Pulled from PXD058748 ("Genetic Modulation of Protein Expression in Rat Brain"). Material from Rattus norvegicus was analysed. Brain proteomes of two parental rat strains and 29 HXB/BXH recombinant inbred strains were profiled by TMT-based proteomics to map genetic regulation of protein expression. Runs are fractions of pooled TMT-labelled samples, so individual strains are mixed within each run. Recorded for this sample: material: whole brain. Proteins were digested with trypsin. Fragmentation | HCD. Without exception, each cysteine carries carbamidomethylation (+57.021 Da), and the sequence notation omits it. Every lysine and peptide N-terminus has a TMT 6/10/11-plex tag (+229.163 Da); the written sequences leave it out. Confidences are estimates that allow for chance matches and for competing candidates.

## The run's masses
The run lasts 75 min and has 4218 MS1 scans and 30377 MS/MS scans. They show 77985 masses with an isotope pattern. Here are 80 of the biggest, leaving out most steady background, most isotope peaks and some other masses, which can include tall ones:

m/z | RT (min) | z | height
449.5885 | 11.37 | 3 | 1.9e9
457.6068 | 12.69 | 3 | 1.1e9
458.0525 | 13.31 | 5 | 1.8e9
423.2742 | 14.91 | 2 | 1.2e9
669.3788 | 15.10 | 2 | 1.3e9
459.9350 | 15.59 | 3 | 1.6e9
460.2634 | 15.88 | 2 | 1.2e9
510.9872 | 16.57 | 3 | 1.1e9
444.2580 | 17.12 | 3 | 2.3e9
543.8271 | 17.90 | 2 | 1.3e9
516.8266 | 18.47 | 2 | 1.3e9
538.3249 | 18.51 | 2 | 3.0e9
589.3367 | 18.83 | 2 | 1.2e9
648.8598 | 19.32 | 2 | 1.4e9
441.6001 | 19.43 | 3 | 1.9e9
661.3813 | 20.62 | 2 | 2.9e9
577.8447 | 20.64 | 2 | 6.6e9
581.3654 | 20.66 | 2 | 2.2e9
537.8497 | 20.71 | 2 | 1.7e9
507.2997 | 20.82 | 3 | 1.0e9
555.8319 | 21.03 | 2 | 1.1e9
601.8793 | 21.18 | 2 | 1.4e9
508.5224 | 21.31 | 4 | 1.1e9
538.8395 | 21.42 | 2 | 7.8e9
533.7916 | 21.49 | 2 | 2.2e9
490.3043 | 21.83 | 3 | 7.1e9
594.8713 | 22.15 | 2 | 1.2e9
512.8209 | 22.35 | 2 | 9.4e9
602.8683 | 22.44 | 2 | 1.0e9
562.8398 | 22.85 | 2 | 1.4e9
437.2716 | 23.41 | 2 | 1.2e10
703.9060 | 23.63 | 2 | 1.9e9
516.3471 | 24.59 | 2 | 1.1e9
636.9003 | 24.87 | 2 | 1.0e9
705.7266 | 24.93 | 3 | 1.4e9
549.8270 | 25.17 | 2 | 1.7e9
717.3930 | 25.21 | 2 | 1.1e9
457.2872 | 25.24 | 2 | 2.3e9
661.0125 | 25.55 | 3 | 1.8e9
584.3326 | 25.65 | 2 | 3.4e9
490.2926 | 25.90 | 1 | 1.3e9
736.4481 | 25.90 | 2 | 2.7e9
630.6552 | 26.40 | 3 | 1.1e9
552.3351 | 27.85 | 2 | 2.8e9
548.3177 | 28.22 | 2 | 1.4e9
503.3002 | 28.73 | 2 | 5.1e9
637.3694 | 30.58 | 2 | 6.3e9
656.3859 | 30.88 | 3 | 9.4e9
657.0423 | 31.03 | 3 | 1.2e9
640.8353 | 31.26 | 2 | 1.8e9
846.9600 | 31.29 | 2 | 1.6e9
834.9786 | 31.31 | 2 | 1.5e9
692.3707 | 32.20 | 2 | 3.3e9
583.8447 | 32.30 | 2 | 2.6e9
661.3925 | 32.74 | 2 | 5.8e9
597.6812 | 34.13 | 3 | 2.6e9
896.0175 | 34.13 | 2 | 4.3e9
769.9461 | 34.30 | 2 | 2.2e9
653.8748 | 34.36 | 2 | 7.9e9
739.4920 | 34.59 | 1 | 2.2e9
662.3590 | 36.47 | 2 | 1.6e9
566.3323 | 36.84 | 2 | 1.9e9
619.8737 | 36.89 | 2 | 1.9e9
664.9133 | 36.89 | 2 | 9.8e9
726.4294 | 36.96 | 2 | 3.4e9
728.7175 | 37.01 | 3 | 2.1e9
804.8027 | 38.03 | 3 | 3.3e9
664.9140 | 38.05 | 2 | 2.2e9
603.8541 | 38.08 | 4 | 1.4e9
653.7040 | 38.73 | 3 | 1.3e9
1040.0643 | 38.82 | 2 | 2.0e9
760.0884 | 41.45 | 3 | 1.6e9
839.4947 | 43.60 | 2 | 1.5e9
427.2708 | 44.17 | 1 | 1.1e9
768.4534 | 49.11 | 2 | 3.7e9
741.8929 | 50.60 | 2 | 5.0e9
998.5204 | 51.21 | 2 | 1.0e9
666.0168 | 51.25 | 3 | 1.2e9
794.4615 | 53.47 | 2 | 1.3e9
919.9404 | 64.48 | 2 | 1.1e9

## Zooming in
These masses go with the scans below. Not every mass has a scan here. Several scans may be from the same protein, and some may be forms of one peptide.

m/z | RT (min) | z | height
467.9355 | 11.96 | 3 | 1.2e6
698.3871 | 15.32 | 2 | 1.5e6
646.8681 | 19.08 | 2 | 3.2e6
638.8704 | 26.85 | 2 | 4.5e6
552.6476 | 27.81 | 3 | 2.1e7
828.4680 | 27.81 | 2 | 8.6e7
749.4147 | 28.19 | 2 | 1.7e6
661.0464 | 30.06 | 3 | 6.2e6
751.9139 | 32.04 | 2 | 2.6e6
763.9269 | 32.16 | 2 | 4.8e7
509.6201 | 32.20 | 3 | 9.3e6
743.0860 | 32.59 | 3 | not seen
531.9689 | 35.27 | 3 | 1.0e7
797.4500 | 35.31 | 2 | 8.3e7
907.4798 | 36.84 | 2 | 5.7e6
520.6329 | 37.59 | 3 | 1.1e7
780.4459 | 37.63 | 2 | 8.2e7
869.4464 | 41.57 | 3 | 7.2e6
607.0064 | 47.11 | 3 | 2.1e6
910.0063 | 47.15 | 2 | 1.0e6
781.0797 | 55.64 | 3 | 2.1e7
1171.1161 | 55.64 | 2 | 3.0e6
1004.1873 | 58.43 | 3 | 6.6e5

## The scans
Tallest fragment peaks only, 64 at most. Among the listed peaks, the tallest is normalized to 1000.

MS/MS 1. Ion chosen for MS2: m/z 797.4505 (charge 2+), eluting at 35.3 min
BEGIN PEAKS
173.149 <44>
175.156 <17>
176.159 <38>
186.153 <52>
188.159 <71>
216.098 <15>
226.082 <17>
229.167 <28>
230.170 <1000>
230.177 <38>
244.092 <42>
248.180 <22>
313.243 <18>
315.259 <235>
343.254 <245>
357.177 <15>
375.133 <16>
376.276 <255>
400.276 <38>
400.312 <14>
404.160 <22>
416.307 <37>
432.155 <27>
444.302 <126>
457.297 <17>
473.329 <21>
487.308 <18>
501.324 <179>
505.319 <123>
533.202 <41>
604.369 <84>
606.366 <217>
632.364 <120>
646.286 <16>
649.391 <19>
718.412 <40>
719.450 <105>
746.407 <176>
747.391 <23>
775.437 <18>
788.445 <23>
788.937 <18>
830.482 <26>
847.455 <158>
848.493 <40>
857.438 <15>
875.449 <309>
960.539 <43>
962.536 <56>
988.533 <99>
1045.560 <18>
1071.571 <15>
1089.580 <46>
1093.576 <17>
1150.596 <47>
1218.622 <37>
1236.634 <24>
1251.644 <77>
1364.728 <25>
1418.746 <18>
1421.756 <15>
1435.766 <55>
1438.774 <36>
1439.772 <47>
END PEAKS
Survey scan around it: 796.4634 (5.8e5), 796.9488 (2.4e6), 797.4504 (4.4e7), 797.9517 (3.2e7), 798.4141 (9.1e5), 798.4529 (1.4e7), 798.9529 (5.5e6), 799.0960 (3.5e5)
Matched peaks: 376.276 y1+ +K | 505.319 y2+ +E | 606.366 y3+ +T | 719.450 y4+ +I | 848.493 y5+ +E | 962.536 y6+ +N | 1093.576 y7+ +M | 1150.596 y8+ +G | 1251.644 y9+ +T | 343.254 b1+ +L | 444.302 b2+ +T | 501.324 b3+ +G | 632.364 b4+ +M | 746.407 b5+ +N | 875.449 b6+ +E | 988.533 b7+ +I | 1089.580 b8+ +T | 1218.622 b9+ +E | 487.308 y2-H2O+ | 830.482 y5-H2O+ | 857.438 b6-H2O+ | 1071.571 b8-H2O+ | 315.259 a1+ | 416.307 a2+ | 473.329 a3+ | 604.369 a4+ | 718.412 a5+ | 847.455 a6+ | 960.539 a7+ | 788.445 p-H2O++ | 788.937 p-NH3++ | 216.098 NE-CO internal | 226.082 NE-H2O internal | 244.092 NE internal | 357.177 NEI internal | 375.133 MNE internal | 404.160 TGMN internal | 432.155 GMNE internal | 230.170 intact tag
Rank 1: LTGMNEITEK (confident, 99%)
Protein: AP-3 complex subunit beta (Ap3b2, A0ABK0LE23)

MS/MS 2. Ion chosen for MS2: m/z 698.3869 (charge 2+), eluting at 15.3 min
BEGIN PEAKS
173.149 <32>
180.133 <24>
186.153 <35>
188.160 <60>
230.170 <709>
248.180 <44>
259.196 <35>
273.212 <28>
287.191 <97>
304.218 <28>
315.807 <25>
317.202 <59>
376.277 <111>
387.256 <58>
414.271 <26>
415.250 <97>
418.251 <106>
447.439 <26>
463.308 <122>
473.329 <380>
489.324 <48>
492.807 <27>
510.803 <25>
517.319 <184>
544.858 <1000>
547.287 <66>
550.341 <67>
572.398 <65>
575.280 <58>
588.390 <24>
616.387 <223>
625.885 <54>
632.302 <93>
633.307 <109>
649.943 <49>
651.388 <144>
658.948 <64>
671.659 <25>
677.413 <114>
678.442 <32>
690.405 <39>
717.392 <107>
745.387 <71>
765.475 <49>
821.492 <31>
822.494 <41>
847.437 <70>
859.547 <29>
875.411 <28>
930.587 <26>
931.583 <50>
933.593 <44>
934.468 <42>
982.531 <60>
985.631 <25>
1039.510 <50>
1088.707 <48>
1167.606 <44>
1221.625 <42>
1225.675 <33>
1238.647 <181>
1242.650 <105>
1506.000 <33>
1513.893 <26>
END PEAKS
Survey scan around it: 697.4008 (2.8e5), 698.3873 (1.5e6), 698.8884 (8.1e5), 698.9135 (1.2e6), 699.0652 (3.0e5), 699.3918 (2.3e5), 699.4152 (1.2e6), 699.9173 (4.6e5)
Matched peaks: 376.277 y1+ +K | 463.308 y2+ +S | 550.341 y3+ +S | 651.388 y4+ +T | 821.492 y6+ +GI | 287.191 b1+ +G | 415.250 b2+ +Q | 575.280 b3+ +C | 632.302 b4+ +G | 745.387 b5+ +I | 259.196 a1+ | 387.256 a2+ | 547.287 a3+ | 717.392 a5+ | 230.170 intact tag
Rank 1: GQCGITSSK (confident, 99%)
Protein: Tetraspanin (Tspan3, F7F5Z9)

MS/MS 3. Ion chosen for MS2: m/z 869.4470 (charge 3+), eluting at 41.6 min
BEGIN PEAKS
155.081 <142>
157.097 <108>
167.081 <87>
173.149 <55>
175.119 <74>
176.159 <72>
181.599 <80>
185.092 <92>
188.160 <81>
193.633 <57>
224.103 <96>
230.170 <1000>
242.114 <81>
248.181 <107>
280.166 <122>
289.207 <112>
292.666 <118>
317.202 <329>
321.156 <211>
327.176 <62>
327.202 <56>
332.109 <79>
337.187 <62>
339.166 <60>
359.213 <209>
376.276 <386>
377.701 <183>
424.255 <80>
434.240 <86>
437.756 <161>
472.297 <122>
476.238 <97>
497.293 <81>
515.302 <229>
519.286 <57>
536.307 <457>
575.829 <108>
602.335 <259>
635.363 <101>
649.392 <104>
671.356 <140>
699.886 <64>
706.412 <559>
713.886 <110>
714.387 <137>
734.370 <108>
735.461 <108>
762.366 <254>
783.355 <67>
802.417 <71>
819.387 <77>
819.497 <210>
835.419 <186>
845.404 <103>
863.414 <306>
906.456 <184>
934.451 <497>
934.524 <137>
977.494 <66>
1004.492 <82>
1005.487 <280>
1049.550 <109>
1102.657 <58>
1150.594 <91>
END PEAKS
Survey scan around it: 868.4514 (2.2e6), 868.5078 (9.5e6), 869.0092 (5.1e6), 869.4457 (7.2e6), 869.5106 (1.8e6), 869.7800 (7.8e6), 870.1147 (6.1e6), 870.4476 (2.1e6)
Matched peaks: 376.276 y1+ +K | 536.307 y2+ +C | 649.392 y3+ +L | 706.412 y4+ +G | 819.497 y5+ +I | 934.524 y6+ +D | 1049.550 y7+ +D | 1150.594 y8+ +T | 317.202 b1+ +S | 515.302 b3+ +PT | 602.335 b4+ +S | 762.366 b5+ +C | 863.414 b6+ +T | 934.451 b7+ +A | 1005.487 b8+ +A | 519.286 y2-NH3+ | 497.293 b3-H2O+ | 845.404 b6-H2O+ | 289.207 a1+ | 734.370 a5+ | 835.419 a6+ | 906.456 a7+ | 977.494 a8+ | 155.081 PG internal | 157.097 PS-CO internal | 167.081 PS-H2O internal | 185.092 PS internal | 224.103 GPS-H2O internal | 242.114 GPS internal | 332.109 TDD internal | 339.166 PGPS internal | 230.170 intact tag
Rank 1: SPTSCTAAPGPSLTDDIGLCK (confident, 99%)
Protein: Eukaryotic translation initiation factor 4 gamma, 3 (Eif4g3, A0A8I6A378)

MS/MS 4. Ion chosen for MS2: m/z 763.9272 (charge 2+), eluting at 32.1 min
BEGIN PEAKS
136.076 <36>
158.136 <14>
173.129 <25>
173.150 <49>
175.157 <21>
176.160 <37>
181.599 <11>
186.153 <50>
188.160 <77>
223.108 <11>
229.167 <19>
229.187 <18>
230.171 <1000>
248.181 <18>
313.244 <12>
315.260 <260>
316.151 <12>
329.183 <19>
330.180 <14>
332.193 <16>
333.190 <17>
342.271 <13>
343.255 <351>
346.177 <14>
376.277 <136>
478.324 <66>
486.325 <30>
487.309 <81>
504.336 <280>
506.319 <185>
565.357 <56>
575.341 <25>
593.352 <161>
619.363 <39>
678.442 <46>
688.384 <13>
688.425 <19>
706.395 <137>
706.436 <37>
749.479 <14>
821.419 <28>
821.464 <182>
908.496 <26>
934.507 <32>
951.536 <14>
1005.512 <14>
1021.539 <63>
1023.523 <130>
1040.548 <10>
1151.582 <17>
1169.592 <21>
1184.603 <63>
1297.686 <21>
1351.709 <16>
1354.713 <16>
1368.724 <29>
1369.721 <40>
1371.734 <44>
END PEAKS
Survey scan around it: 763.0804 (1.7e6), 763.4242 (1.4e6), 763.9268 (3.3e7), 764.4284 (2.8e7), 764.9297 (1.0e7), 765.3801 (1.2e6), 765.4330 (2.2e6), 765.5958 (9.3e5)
Matched peaks: 376.277 y1+ +K | 504.336 y2+ +Q | 619.363 y3+ +D | 706.395 y4+ +S | 821.419 y5+ +D | 934.507 y6+ +L | 1021.539 y7+ +S | 1184.603 y8+ +Y | 343.255 b1+ +L | 506.319 b2+ +Y | 593.352 b3+ +S | 706.436 b4+ +L | 821.464 b5+ +D | 908.496 b6+ +S | 1023.523 b7+ +D | 1151.582 b8+ +Q | 486.325 y2-H2O+ | 487.309 y2-NH3+ | 688.384 y4-H2O+ | 575.341 b3-H2O+ | 688.425 b4-H2O+ | 1005.512 b7-H2O+ | 315.260 a1+ | 478.324 a2+ | 565.357 a3+ | 678.442 a4+ | 316.151 SLD internal | 136.076 Imm-Y | 230.171 intact tag
Rank 1: LYSLDSDQK (confident, 99%)
Protein: AP-3 complex subunit beta (Ap3b2, A0ABK0LE23)

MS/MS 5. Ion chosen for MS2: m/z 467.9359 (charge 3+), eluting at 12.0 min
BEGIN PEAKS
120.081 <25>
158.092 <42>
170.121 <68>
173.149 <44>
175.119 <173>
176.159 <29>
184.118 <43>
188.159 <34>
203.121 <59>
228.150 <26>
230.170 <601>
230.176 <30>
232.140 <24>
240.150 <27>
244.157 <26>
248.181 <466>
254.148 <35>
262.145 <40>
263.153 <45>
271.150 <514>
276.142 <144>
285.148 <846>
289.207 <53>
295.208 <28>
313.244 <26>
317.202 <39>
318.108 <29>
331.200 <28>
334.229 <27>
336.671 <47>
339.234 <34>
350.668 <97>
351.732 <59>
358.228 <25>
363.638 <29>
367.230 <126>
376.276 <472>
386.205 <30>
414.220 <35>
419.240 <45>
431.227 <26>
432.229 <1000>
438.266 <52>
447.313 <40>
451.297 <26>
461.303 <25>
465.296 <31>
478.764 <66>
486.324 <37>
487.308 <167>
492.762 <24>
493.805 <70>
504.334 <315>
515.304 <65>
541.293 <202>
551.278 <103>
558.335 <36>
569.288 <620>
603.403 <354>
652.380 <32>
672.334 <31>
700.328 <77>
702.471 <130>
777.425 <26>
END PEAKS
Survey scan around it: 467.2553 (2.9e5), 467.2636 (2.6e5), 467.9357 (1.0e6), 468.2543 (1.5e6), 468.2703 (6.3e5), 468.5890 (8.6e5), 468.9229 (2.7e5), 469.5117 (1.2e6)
Matched peaks: 376.276 y1+ +K | 504.334 y2+ +Q | 603.403 y3+ +V | 702.471 y4+ +V | 317.202 b1+ +S | 432.229 b2+ +D | 569.288 b3+ +H | 285.148 b3++ | 700.328 b4+ +M | 350.668 b4++ | 486.324 y2-H2O+ | 487.308 y2-NH3+ | 244.157 y2-NH3++ | 414.220 b2-H2O+ | 551.278 b3-H2O+ | 276.142 b3-H2O++ | 289.207 a1+ | 541.293 a3+ | 672.334 a4+ | 230.170 intact tag
Rank 1: SDHMVVQK (confident, 99%)
Protein: AP-3 complex subunit beta (Ap3b2, A0ABK0LE23)

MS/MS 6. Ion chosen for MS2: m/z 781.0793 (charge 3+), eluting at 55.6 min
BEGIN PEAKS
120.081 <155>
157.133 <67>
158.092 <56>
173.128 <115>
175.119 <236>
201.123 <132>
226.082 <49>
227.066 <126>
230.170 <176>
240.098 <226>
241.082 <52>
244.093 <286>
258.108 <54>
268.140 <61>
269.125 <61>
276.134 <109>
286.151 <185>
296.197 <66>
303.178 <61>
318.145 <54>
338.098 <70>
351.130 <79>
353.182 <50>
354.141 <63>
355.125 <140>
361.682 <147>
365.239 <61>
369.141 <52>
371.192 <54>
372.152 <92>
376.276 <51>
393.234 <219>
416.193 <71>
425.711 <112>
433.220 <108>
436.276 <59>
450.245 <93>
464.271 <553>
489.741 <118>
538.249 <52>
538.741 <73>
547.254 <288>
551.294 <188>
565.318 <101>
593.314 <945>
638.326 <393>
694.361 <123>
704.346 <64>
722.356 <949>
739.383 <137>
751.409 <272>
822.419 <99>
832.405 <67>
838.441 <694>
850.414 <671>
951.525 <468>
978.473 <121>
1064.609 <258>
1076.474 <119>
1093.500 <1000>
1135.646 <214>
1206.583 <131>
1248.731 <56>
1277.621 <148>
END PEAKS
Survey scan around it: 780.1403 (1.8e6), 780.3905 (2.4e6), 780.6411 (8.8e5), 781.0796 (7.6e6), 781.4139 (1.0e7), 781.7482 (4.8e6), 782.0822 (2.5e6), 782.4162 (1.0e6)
Matched peaks: 175.119 y1+ +R | 303.178 y2+ +Q | 450.245 y3+ +F | 551.294 y4+ +T | 638.326 y5+ +S | 751.409 y6+ +I | 838.441 y7+ +S | 951.525 y8+ +L | 1064.609 y9+ +L | 1135.646 y10+ +A | 1248.731 y11+ +L | 393.234 b1+ +Y | 464.271 b2+ +A | 593.314 b3+ +E | 722.356 b4+ +E | 850.414 b5+ +Q | 978.473 b6+ +Q | 1093.500 b7+ +D | 1206.583 b8+ +L | 1277.621 b9+ +A | 158.092 y1-NH3+ | 286.151 y2-NH3+ | 433.220 y3-NH3+ | 704.346 b4-H2O+ | 832.405 b5-H2O+ | 1076.474 b7-NH3+ | 365.239 a1+ | 436.276 a2+ | 565.318 a3+ | 694.361 a4+ | 822.419 a5+ | 173.128 LS-CO internal | 201.123 LS internal | 240.098 EQ-H2O internal | 244.093 QD internal | 258.108 EQ internal | 276.134 FQ internal | 372.152 QQD internal | 120.081 Imm-F | 230.170 intact tag
Rank 1: YAEEQQDLALLSISTFQR (confident, 99%)
Protein: AP-3 complex subunit beta (Ap3b2, A0ABK0LE23)

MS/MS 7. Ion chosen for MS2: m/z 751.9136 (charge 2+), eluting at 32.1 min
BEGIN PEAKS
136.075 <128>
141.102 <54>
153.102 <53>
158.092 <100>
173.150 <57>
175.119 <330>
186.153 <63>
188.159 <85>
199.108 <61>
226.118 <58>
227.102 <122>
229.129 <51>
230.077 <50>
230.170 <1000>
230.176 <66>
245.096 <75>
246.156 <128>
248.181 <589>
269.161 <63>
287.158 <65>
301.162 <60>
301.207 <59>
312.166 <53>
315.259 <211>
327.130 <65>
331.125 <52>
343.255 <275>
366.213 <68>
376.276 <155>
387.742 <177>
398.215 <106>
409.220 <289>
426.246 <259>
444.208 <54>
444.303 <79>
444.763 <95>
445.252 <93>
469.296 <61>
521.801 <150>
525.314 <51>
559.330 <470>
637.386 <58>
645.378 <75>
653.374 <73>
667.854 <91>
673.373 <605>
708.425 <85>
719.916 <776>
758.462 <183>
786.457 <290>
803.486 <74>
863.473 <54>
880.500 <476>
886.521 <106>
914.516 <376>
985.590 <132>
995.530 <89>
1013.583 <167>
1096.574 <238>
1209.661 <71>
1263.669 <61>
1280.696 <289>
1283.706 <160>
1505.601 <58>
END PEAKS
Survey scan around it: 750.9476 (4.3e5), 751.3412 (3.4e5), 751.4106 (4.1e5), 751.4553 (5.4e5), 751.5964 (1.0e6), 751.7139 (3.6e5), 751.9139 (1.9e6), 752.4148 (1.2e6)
Matched peaks: 175.119 y1+ +R | 246.156 y2+ +A | 343.255 b1+ +L | 444.303 b2+ +T | 559.330 b3+ +D | 673.373 b4+ +N | 786.457 b5+ +I | 914.516 b6+ +Q | 1013.583 b7+ +V | 158.092 y1-NH3+ | 229.129 y2-NH3+ | 426.246 y4-CH4SO+ | 525.314 y5-CH4SO+ | 653.374 y6-CH4SO+ | 880.500 y8-CH4SO+ | 995.530 y9-CH4SO+ | 1096.574 y10-CH4SO+ | 315.259 a1+ | 645.378 a4+ | 758.462 a5+ | 886.521 a6+ | 985.590 a7+ | 719.916 p-CH4SO++ | 331.125 TDN internal | 444.208 TDNI internal | 230.170 intact tag
Rank 1: LTDNIQVPM[Oxidation]AR (confident, 99%)
Protein: AP-3 complex subunit beta (Ap3b2, A0ABK0LE23)

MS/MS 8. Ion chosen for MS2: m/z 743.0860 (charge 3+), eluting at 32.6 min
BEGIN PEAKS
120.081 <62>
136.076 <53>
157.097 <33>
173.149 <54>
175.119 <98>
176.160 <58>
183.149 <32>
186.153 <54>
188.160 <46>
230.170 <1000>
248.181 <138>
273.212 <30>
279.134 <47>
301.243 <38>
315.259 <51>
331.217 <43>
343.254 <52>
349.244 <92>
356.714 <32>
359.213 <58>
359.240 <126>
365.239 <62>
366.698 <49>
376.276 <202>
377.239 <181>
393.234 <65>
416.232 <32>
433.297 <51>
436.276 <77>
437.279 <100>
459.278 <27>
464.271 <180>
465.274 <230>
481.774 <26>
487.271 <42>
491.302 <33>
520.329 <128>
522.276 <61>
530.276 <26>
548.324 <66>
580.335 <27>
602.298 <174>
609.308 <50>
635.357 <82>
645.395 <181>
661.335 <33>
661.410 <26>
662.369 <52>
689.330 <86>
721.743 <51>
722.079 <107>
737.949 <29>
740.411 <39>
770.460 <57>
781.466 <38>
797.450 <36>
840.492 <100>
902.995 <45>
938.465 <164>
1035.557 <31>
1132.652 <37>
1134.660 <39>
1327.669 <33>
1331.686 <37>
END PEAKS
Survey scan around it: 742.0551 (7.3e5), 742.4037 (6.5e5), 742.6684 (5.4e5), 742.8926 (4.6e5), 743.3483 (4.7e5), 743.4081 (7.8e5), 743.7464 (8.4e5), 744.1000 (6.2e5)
Matched peaks: 376.276 y1+ +K | 433.297 y2+ +G | 520.329 y3+ +S | 635.357 y4+ +D | 645.395 y8++ | 393.234 b1+ +Y | 522.276 b2+ +E | 609.308 b3+ +S | 938.465 b6+ +LTD | 740.411 b9++ +PSK | 365.239 a1+ | 770.460 PSKLD internal | 136.076 Imm-Y | 230.170 intact tag
Rank 1: YESLTDPSKLDSGK (confident, 99%)
Protein: Heat shock protein HSP 90-alpha (Hsp90aa1, P82995) (or a close relative)

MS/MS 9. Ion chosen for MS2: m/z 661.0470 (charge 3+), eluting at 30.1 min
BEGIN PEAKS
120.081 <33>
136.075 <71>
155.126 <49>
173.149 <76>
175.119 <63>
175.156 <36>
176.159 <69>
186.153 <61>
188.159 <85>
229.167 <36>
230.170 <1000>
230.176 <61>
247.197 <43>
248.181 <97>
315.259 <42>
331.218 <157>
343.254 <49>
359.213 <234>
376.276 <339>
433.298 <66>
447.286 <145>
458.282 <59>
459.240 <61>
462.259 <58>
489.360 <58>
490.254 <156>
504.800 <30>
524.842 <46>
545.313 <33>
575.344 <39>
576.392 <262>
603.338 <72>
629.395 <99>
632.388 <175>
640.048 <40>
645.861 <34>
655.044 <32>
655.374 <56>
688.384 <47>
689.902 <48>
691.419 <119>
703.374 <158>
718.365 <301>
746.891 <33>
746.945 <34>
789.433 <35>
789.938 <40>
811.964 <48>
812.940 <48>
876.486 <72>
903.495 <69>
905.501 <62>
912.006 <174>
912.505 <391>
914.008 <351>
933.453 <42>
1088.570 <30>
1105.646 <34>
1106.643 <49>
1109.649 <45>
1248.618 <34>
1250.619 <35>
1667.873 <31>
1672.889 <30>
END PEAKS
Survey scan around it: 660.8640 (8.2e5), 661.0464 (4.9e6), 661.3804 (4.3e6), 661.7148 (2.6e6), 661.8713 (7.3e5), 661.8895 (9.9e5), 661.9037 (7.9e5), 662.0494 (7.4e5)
Matched peaks: 376.276 y1+ +K | 489.360 y2+ +L | 576.392 y3+ +S | 691.419 y4+ +D | 524.842 y5++ +K | 632.388 y7++ +TN | 689.902 y8++ +D | 811.964 y10++ +ML | 359.213 b1+ +E | 490.254 b2+ +M | 603.338 b3+ +L | 718.365 b4+ +D | 933.453 b6+ +TN | 645.861 b7++ +K | 703.374 b8++ +D | 746.891 b9++ +S | 331.218 a1+ | 462.259 a2+ | 575.344 a3+ | 655.044 p-H2O+++ | 655.374 p-NH3+++ | 688.384 DTNK internal | 230.170 intact tag
Rank 1: EMLDTNKDSLK (confident, 99%)
Protein: AP-3 complex subunit beta (Ap3b2, A0ABK0LE23)

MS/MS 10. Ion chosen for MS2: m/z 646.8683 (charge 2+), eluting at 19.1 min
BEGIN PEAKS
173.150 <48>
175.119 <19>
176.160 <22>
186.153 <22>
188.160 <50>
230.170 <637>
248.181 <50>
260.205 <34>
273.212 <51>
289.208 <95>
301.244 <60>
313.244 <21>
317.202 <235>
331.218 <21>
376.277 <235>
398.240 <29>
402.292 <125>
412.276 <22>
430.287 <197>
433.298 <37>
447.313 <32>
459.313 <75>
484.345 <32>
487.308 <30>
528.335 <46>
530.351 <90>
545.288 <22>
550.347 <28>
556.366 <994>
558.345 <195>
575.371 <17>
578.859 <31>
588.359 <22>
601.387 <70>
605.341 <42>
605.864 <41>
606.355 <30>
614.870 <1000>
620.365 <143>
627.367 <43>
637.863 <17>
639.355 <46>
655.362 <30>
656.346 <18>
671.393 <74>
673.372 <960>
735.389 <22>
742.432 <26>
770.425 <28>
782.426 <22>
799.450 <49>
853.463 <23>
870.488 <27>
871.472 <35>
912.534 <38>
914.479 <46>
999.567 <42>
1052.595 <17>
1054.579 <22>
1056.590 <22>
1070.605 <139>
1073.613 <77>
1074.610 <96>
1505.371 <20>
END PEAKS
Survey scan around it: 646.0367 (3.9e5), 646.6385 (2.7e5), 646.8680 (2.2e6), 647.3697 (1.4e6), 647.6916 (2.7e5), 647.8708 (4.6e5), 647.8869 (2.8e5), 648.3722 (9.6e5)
Matched peaks: 376.277 y1+ +K | 620.365 y3+ +PM[Oxidation] | 735.389 y4+ +D | 317.202 b1+ +S | 430.287 b2+ +L | 558.345 b3+ +Q | 673.372 b4+ +D | 770.425 b5+ +P | 459.313 y2-CH4SO+ | 556.366 y3-CH4SO+ | 671.393 y4-CH4SO+ | 799.450 y5-CH4SO+ | 912.534 y6-CH4SO+ | 412.276 b2-H2O+ | 655.362 b4-H2O+ | 656.346 b4-NH3+ | 853.463 b6-CH4SO+ | 289.208 a1+ | 402.292 a2+ | 530.351 a3+ | 742.432 a5+ | 614.870 p-CH4SO++ | 637.863 p-H2O++ | 230.170 intact tag
Rank 1: SLQDPM[Oxidation]K (confident, 99%)
Protein: Islet cell autoantigen 1 (Ica1, Q63054)

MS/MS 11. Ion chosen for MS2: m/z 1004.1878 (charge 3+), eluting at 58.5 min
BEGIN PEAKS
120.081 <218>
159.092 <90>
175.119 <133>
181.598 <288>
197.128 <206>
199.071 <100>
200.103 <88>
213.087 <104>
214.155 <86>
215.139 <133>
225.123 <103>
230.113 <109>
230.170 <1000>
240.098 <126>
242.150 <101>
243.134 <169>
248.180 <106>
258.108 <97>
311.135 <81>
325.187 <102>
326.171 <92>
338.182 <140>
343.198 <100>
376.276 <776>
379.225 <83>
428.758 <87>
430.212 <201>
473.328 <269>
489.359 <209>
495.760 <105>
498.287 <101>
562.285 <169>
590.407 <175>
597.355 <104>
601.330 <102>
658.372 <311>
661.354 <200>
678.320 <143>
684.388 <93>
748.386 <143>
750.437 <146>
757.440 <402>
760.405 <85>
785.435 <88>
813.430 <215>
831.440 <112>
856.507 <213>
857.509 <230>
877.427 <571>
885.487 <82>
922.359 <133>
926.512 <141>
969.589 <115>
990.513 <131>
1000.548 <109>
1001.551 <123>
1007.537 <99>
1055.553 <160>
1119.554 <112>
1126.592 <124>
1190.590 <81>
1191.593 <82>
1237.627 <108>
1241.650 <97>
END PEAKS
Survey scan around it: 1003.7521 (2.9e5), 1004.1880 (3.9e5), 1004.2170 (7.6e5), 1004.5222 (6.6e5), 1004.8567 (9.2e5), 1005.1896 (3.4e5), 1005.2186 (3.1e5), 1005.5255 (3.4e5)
Matched peaks: 376.276 y1+ +K | 489.359 y2+ +L | 590.407 y3+ +T | 750.437 y4+ +C | 1007.537 y6+ +EQ | 1237.627 y8+ +TE | 562.285 b3+ +M[Oxidation]GQ | 661.354 b4+ +V | 748.386 b5+ +S | 877.427 b6+ +E | 990.513 b7+ +L | 1119.554 b8+ +E | 1190.590 b9+ +A | 495.760 y6-NH3++ | 498.287 b3-CH4SO+ | 597.355 b4-CH4SO+ | 684.388 b5-CH4SO+ | 813.430 b6-CH4SO+ | 926.512 b7-CH4SO+ | 1055.553 b8-CH4SO+ | 1126.592 b9-CH4SO+ | 325.187 QLT-H2O internal | 343.198 QLT internal | 230.170 intact tag | 1191.593 b9+ isotope
Rank 1: M[Oxidation]GQVSELEAQLTQLTEEQCTLK (confident, 99%)
Protein: Golgin subfamily A member 4 (Golga4, Q5U4E6)

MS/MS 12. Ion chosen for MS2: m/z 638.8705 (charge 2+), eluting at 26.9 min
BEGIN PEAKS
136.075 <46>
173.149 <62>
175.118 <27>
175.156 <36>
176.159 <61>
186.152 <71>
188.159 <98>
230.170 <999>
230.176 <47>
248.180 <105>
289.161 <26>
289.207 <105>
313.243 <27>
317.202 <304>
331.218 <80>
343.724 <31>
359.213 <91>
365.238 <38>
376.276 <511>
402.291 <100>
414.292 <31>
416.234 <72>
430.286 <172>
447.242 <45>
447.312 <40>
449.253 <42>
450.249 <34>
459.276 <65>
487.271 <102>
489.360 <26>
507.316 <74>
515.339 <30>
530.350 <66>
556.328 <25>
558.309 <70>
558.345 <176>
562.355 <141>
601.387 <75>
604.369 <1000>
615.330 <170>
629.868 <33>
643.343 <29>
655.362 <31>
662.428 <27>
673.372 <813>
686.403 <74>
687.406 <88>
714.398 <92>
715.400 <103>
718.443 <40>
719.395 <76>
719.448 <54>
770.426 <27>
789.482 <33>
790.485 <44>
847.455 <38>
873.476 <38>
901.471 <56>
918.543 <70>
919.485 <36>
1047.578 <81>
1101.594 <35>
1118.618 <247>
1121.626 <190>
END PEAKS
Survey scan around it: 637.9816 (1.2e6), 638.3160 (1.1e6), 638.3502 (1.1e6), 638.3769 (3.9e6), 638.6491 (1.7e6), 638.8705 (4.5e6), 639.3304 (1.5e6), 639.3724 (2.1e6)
Compared with scan 10, the neutral mass is about 16.00 Da lighter. Recurring here: that scan's b1+, b2+, b3+, b4+, b5+ and y1+. Shifted by that mass: scan 10's y3+ to 604.369, y4+ to 719.395.
Matched peaks: 376.276 y1+ +K | 507.316 y2+ +M | 604.369 y3+ +P | 719.395 y4+ +D | 847.455 y5+ +Q | 317.202 b1+ +S | 430.286 b2+ +L | 558.345 b3+ +Q | 673.372 b4+ +D | 770.426 b5+ +P | 901.471 b6+ +M | 655.362 b4-H2O+ | 289.207 a1+ | 402.291 a2+ | 530.350 a3+ | 629.868 p-H2O++ | 230.170 intact tag
Rank 1: SLQDPMK (confident, 99%)
Protein: Islet cell autoantigen 1 (Ica1, Q63054)
Apparently also in the isolation window: EGAAGVWK (2+, m/z 638.38): 416.234 b2+ | 487.271 b3+ | 558.309 b4+ | 562.355 y2+ | 615.330 b5+ | 714.398 b6+ | 718.443 y4+ | 789.482 y5+

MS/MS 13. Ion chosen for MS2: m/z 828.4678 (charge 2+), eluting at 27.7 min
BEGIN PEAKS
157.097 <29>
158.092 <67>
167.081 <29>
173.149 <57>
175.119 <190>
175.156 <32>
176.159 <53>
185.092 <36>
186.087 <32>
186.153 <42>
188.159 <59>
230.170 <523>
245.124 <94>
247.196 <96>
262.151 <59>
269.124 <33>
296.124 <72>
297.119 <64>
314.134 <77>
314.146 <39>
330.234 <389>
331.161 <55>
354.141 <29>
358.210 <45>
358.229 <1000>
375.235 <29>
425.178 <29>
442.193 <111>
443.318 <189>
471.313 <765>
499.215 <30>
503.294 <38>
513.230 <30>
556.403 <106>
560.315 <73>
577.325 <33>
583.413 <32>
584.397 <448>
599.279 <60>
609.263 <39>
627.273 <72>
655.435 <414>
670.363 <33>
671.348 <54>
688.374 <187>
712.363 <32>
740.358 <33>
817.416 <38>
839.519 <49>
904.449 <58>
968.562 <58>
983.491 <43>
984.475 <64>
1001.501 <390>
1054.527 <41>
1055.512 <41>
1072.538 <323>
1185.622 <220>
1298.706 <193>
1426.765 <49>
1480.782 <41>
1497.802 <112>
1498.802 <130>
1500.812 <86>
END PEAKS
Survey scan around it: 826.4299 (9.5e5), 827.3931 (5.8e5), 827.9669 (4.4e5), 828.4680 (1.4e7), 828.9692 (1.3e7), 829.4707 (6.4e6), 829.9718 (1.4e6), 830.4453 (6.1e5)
Matched peaks: 175.119 y1+ +R | 262.151 y2+ +S | 375.235 y3+ +L | 503.294 y5+ +GA | 560.315 y6+ +G | 688.374 y7+ +Q | 817.416 y8+ +E | 904.449 y9+ +S | 1001.501 y10+ +P | 1072.538 y11+ +A | 1185.622 y12+ +I | 1298.706 y13+ +L | 358.229 b1+ +Q | 471.313 b2+ +L | 584.397 b3+ +I | 655.435 b4+ +A | 839.519 b6+ +PS | 968.562 b7+ +E | 158.092 y1-NH3+ | 245.124 y2-NH3+ | 358.210 y3-NH3+ | 670.363 y7-H2O+ | 671.348 y7-NH3+ | 983.491 y10-H2O+ | 984.475 y10-NH3+ | 1054.527 y11-H2O+ | 1055.512 y11-NH3+ | 330.234 a1+ | 443.318 a2+ | 556.403 a3+ | 157.097 PS-CO internal | 167.081 PS-H2O internal | 185.092 PS internal | 186.087 QG internal | 296.124 PSE-H2O internal | 314.134 PSE internal | 314.146 QGGA internal | 442.193 PSEQ internal | 499.215 PSEQG internal | 230.170 intact tag
Rank 1: QLIAPSEQGGALSR (confident, 99%)
Protein: AP-3 complex subunit beta (Ap3b2, A0ABK0LE23)

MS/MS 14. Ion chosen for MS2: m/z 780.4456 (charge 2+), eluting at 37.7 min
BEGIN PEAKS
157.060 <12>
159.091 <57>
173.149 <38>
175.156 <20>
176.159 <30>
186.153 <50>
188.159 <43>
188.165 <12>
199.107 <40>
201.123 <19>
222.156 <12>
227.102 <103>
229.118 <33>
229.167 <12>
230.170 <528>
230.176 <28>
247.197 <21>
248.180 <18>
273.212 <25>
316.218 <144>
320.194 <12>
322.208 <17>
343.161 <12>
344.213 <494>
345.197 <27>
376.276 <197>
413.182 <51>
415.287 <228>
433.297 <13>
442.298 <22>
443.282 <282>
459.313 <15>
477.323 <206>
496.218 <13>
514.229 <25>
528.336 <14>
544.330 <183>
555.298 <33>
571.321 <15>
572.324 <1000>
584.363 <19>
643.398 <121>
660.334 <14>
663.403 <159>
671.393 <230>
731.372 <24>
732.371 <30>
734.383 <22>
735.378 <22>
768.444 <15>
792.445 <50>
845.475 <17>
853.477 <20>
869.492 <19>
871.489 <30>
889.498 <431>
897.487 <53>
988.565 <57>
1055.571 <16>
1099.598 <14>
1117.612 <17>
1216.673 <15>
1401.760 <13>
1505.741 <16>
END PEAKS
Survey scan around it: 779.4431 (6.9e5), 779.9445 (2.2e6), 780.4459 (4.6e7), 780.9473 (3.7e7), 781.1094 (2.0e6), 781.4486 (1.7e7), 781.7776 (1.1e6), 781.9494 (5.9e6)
Matched peaks: 376.276 y1+ +K | 477.323 y2+ +T | 663.403 y3+ +W | 792.445 y4+ +E | 889.498 y5+ +P | 988.565 y6+ +V | 1117.612 y7+ +E | 1216.673 y8+ +V | 344.213 b1+ +N | 443.282 b2+ +V | 572.324 b3+ +E | 671.393 b4+ +V | 768.444 b5+ +P | 897.487 b6+ +E | 459.313 y2-H2O+ | 871.489 y5-H2O+ | 1099.598 y7-H2O+ | 555.298 b3-NH3+ | 316.218 a1+ | 415.287 a2+ | 544.330 a3+ | 643.398 a4+ | 869.492 a6+ | 199.107 PE-CO internal | 201.123 VE-CO internal | 227.102 PE internal | 229.118 VE internal | 413.182 PEW internal | 514.229 PEWT internal | 159.091 Imm-W | 230.170 intact tag
Rank 1: NVEVPEWTK (confident, 99%)
Protein: AP-3 complex subunit beta (Ap3b2, A0ABK0LE23)

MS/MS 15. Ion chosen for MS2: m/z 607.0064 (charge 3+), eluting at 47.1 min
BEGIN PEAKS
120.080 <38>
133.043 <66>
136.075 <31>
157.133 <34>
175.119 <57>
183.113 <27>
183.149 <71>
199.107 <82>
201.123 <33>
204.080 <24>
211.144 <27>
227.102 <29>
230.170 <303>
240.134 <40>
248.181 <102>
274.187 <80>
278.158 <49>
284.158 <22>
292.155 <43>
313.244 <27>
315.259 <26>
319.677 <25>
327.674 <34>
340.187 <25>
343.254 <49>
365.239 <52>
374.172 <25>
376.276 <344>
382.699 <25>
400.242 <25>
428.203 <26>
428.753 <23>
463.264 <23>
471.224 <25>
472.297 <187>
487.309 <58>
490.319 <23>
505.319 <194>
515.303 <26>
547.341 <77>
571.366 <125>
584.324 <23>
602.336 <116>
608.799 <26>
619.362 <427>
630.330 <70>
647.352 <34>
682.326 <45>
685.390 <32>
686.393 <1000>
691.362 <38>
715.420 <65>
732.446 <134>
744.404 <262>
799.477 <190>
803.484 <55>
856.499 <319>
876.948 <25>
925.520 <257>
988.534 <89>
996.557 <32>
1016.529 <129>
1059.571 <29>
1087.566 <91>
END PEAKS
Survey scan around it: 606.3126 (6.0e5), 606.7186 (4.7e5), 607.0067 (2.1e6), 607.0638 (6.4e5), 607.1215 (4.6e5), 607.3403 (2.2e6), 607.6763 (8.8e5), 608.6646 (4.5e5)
Matched peaks: 376.276 y1+ +K | 505.319 y2+ +E | 619.362 y3+ +N | 732.446 y4+ +L | 803.484 y5+ +A | 343.254 b1+ +L | 472.297 b2+ +E | 571.366 b3+ +V | 686.393 b4+ +D | 799.477 b5+ +L | 856.499 b6+ +G | 1016.529 b7+ +C | 1087.566 b8+ +A | 487.309 y2-H2O+ | 602.336 y3-NH3+ | 715.420 y4-NH3+ | 315.259 a1+ | 988.534 a7+ | 1059.571 a8+ | 133.043 Imm-C(cam) | 230.170 intact tag
Rank 1: LEVDLGCALNEK (confident, 99%)
Protein: Golgin subfamily A member 4 (Golga4, Q5U4E6)

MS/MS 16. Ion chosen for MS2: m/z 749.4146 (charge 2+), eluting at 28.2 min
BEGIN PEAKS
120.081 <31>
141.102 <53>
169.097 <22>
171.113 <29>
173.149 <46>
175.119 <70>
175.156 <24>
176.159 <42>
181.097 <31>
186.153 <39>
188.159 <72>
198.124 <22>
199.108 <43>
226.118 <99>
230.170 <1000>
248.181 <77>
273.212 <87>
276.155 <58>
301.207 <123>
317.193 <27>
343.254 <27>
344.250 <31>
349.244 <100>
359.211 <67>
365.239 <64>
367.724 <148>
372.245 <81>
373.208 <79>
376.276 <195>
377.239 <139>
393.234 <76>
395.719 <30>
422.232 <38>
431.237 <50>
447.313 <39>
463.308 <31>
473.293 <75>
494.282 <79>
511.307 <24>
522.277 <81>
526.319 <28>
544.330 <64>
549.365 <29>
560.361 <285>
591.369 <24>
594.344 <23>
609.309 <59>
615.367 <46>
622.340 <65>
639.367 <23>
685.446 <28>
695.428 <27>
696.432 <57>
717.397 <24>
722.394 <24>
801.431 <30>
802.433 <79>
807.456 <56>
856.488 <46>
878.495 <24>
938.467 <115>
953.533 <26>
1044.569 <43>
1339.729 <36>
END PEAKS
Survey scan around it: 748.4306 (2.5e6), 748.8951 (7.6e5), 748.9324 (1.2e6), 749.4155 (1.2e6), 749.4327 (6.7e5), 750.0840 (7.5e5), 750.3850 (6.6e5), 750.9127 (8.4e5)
Compared with scan 8, the neutral mass is about 729.42 Da lighter. The peaks in common include scan 8's b1+, b2+, b3+, b6+ and y1+.
Matched peaks: 376.276 y1+ +K | 463.308 y2+ +S | 560.361 y3+ +P | 393.234 b1+ +Y | 522.277 b2+ +E | 609.309 b3+ +S | 722.394 b4+ +L | 938.467 b6+ +TD | 365.239 a1+ | 494.282 a2+ | 230.170 intact tag
Rank 1: YESLTDPSK (confident, 99%)
Protein: Heat shock protein HSP 90-alpha (Hsp90aa1, P82995) (or a close relative)
Apparently also in the isolation window: AATAAADFTAK (2+, m/z 748.43): 372.245 b2+ | 447.313 y2+ | 473.293 b3+ | 544.330 b4+ | 615.367 b5+ | 695.428 y4+ | 801.431 b7+

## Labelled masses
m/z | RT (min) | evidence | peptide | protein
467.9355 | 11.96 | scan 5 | SDHMVVQK | Ap3b2
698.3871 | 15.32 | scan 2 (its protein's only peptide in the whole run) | GQCGITSSK | Tspan3 (rests on one peptide)
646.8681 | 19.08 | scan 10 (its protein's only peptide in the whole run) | SLQDPM[Oxidation]K | Ica1 (rests on one peptide)
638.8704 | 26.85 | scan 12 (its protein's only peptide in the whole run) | SLQDPMK | Ica1 (rests on one peptide)
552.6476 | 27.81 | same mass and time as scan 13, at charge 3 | QLIAPSEQGGALSR | Ap3b2
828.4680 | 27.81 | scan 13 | QLIAPSEQGGALSR | Ap3b2
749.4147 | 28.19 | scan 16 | YESLTDPSK | Hsp90aa1 (or a close relative)
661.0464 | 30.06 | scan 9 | EMLDTNKDSLK | Ap3b2
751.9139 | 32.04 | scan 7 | LTDNIQVPM[Oxidation]AR | Ap3b2
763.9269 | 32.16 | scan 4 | LYSLDSDQK | Ap3b2
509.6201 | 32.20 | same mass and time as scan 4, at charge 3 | LYSLDSDQK | Ap3b2
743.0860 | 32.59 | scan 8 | YESLTDPSKLDSGK | Hsp90aa1 (or a close relative)
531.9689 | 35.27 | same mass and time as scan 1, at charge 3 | LTGMNEITEK | Ap3b2
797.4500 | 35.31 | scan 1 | LTGMNEITEK | Ap3b2
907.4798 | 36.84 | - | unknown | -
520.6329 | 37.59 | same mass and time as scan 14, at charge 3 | NVEVPEWTK | Ap3b2
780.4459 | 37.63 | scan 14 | NVEVPEWTK | Ap3b2
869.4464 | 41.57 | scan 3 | SPTSCTAAPGPSLTDDIGLCK | Eif4g3
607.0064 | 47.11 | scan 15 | LEVDLGCALNEK | Golga4
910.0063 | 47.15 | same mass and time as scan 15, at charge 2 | LEVDLGCALNEK | Golga4
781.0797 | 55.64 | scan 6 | YAEEQQDLALLSISTFQR | Ap3b2
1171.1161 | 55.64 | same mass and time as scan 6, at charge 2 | YAEEQQDLALLSISTFQR | Ap3b2
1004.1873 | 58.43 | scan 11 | M[Oxidation]GQVSELEAQLTQLTEEQCTLK | Golga4

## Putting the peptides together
- Scans 1, 4, 5, 6, 7, 9, 13 and 14: 8 peptides of AP-3 complex subunit beta (Ap3b2, A0ABK0LE23). These scans cover residues 87-97, 143-160, 215-223, 534-544, 627-640, 698-706, 1032-1041 and 1050-1057 of its 1125 residues.
- Scans 8 and 16: 2 peptides of Heat shock protein HSP 90-alpha (Hsp90aa1, P82995). These scans cover residues 61-74 of its 733 residues. Each could also come from a close relative.
- Scans 11 and 15: 2 peptides of Golgin subfamily A member 4 (Golga4, Q5U4E6). These scans cover residues 1180-1191 and 1309-1330 of its 2259 residues.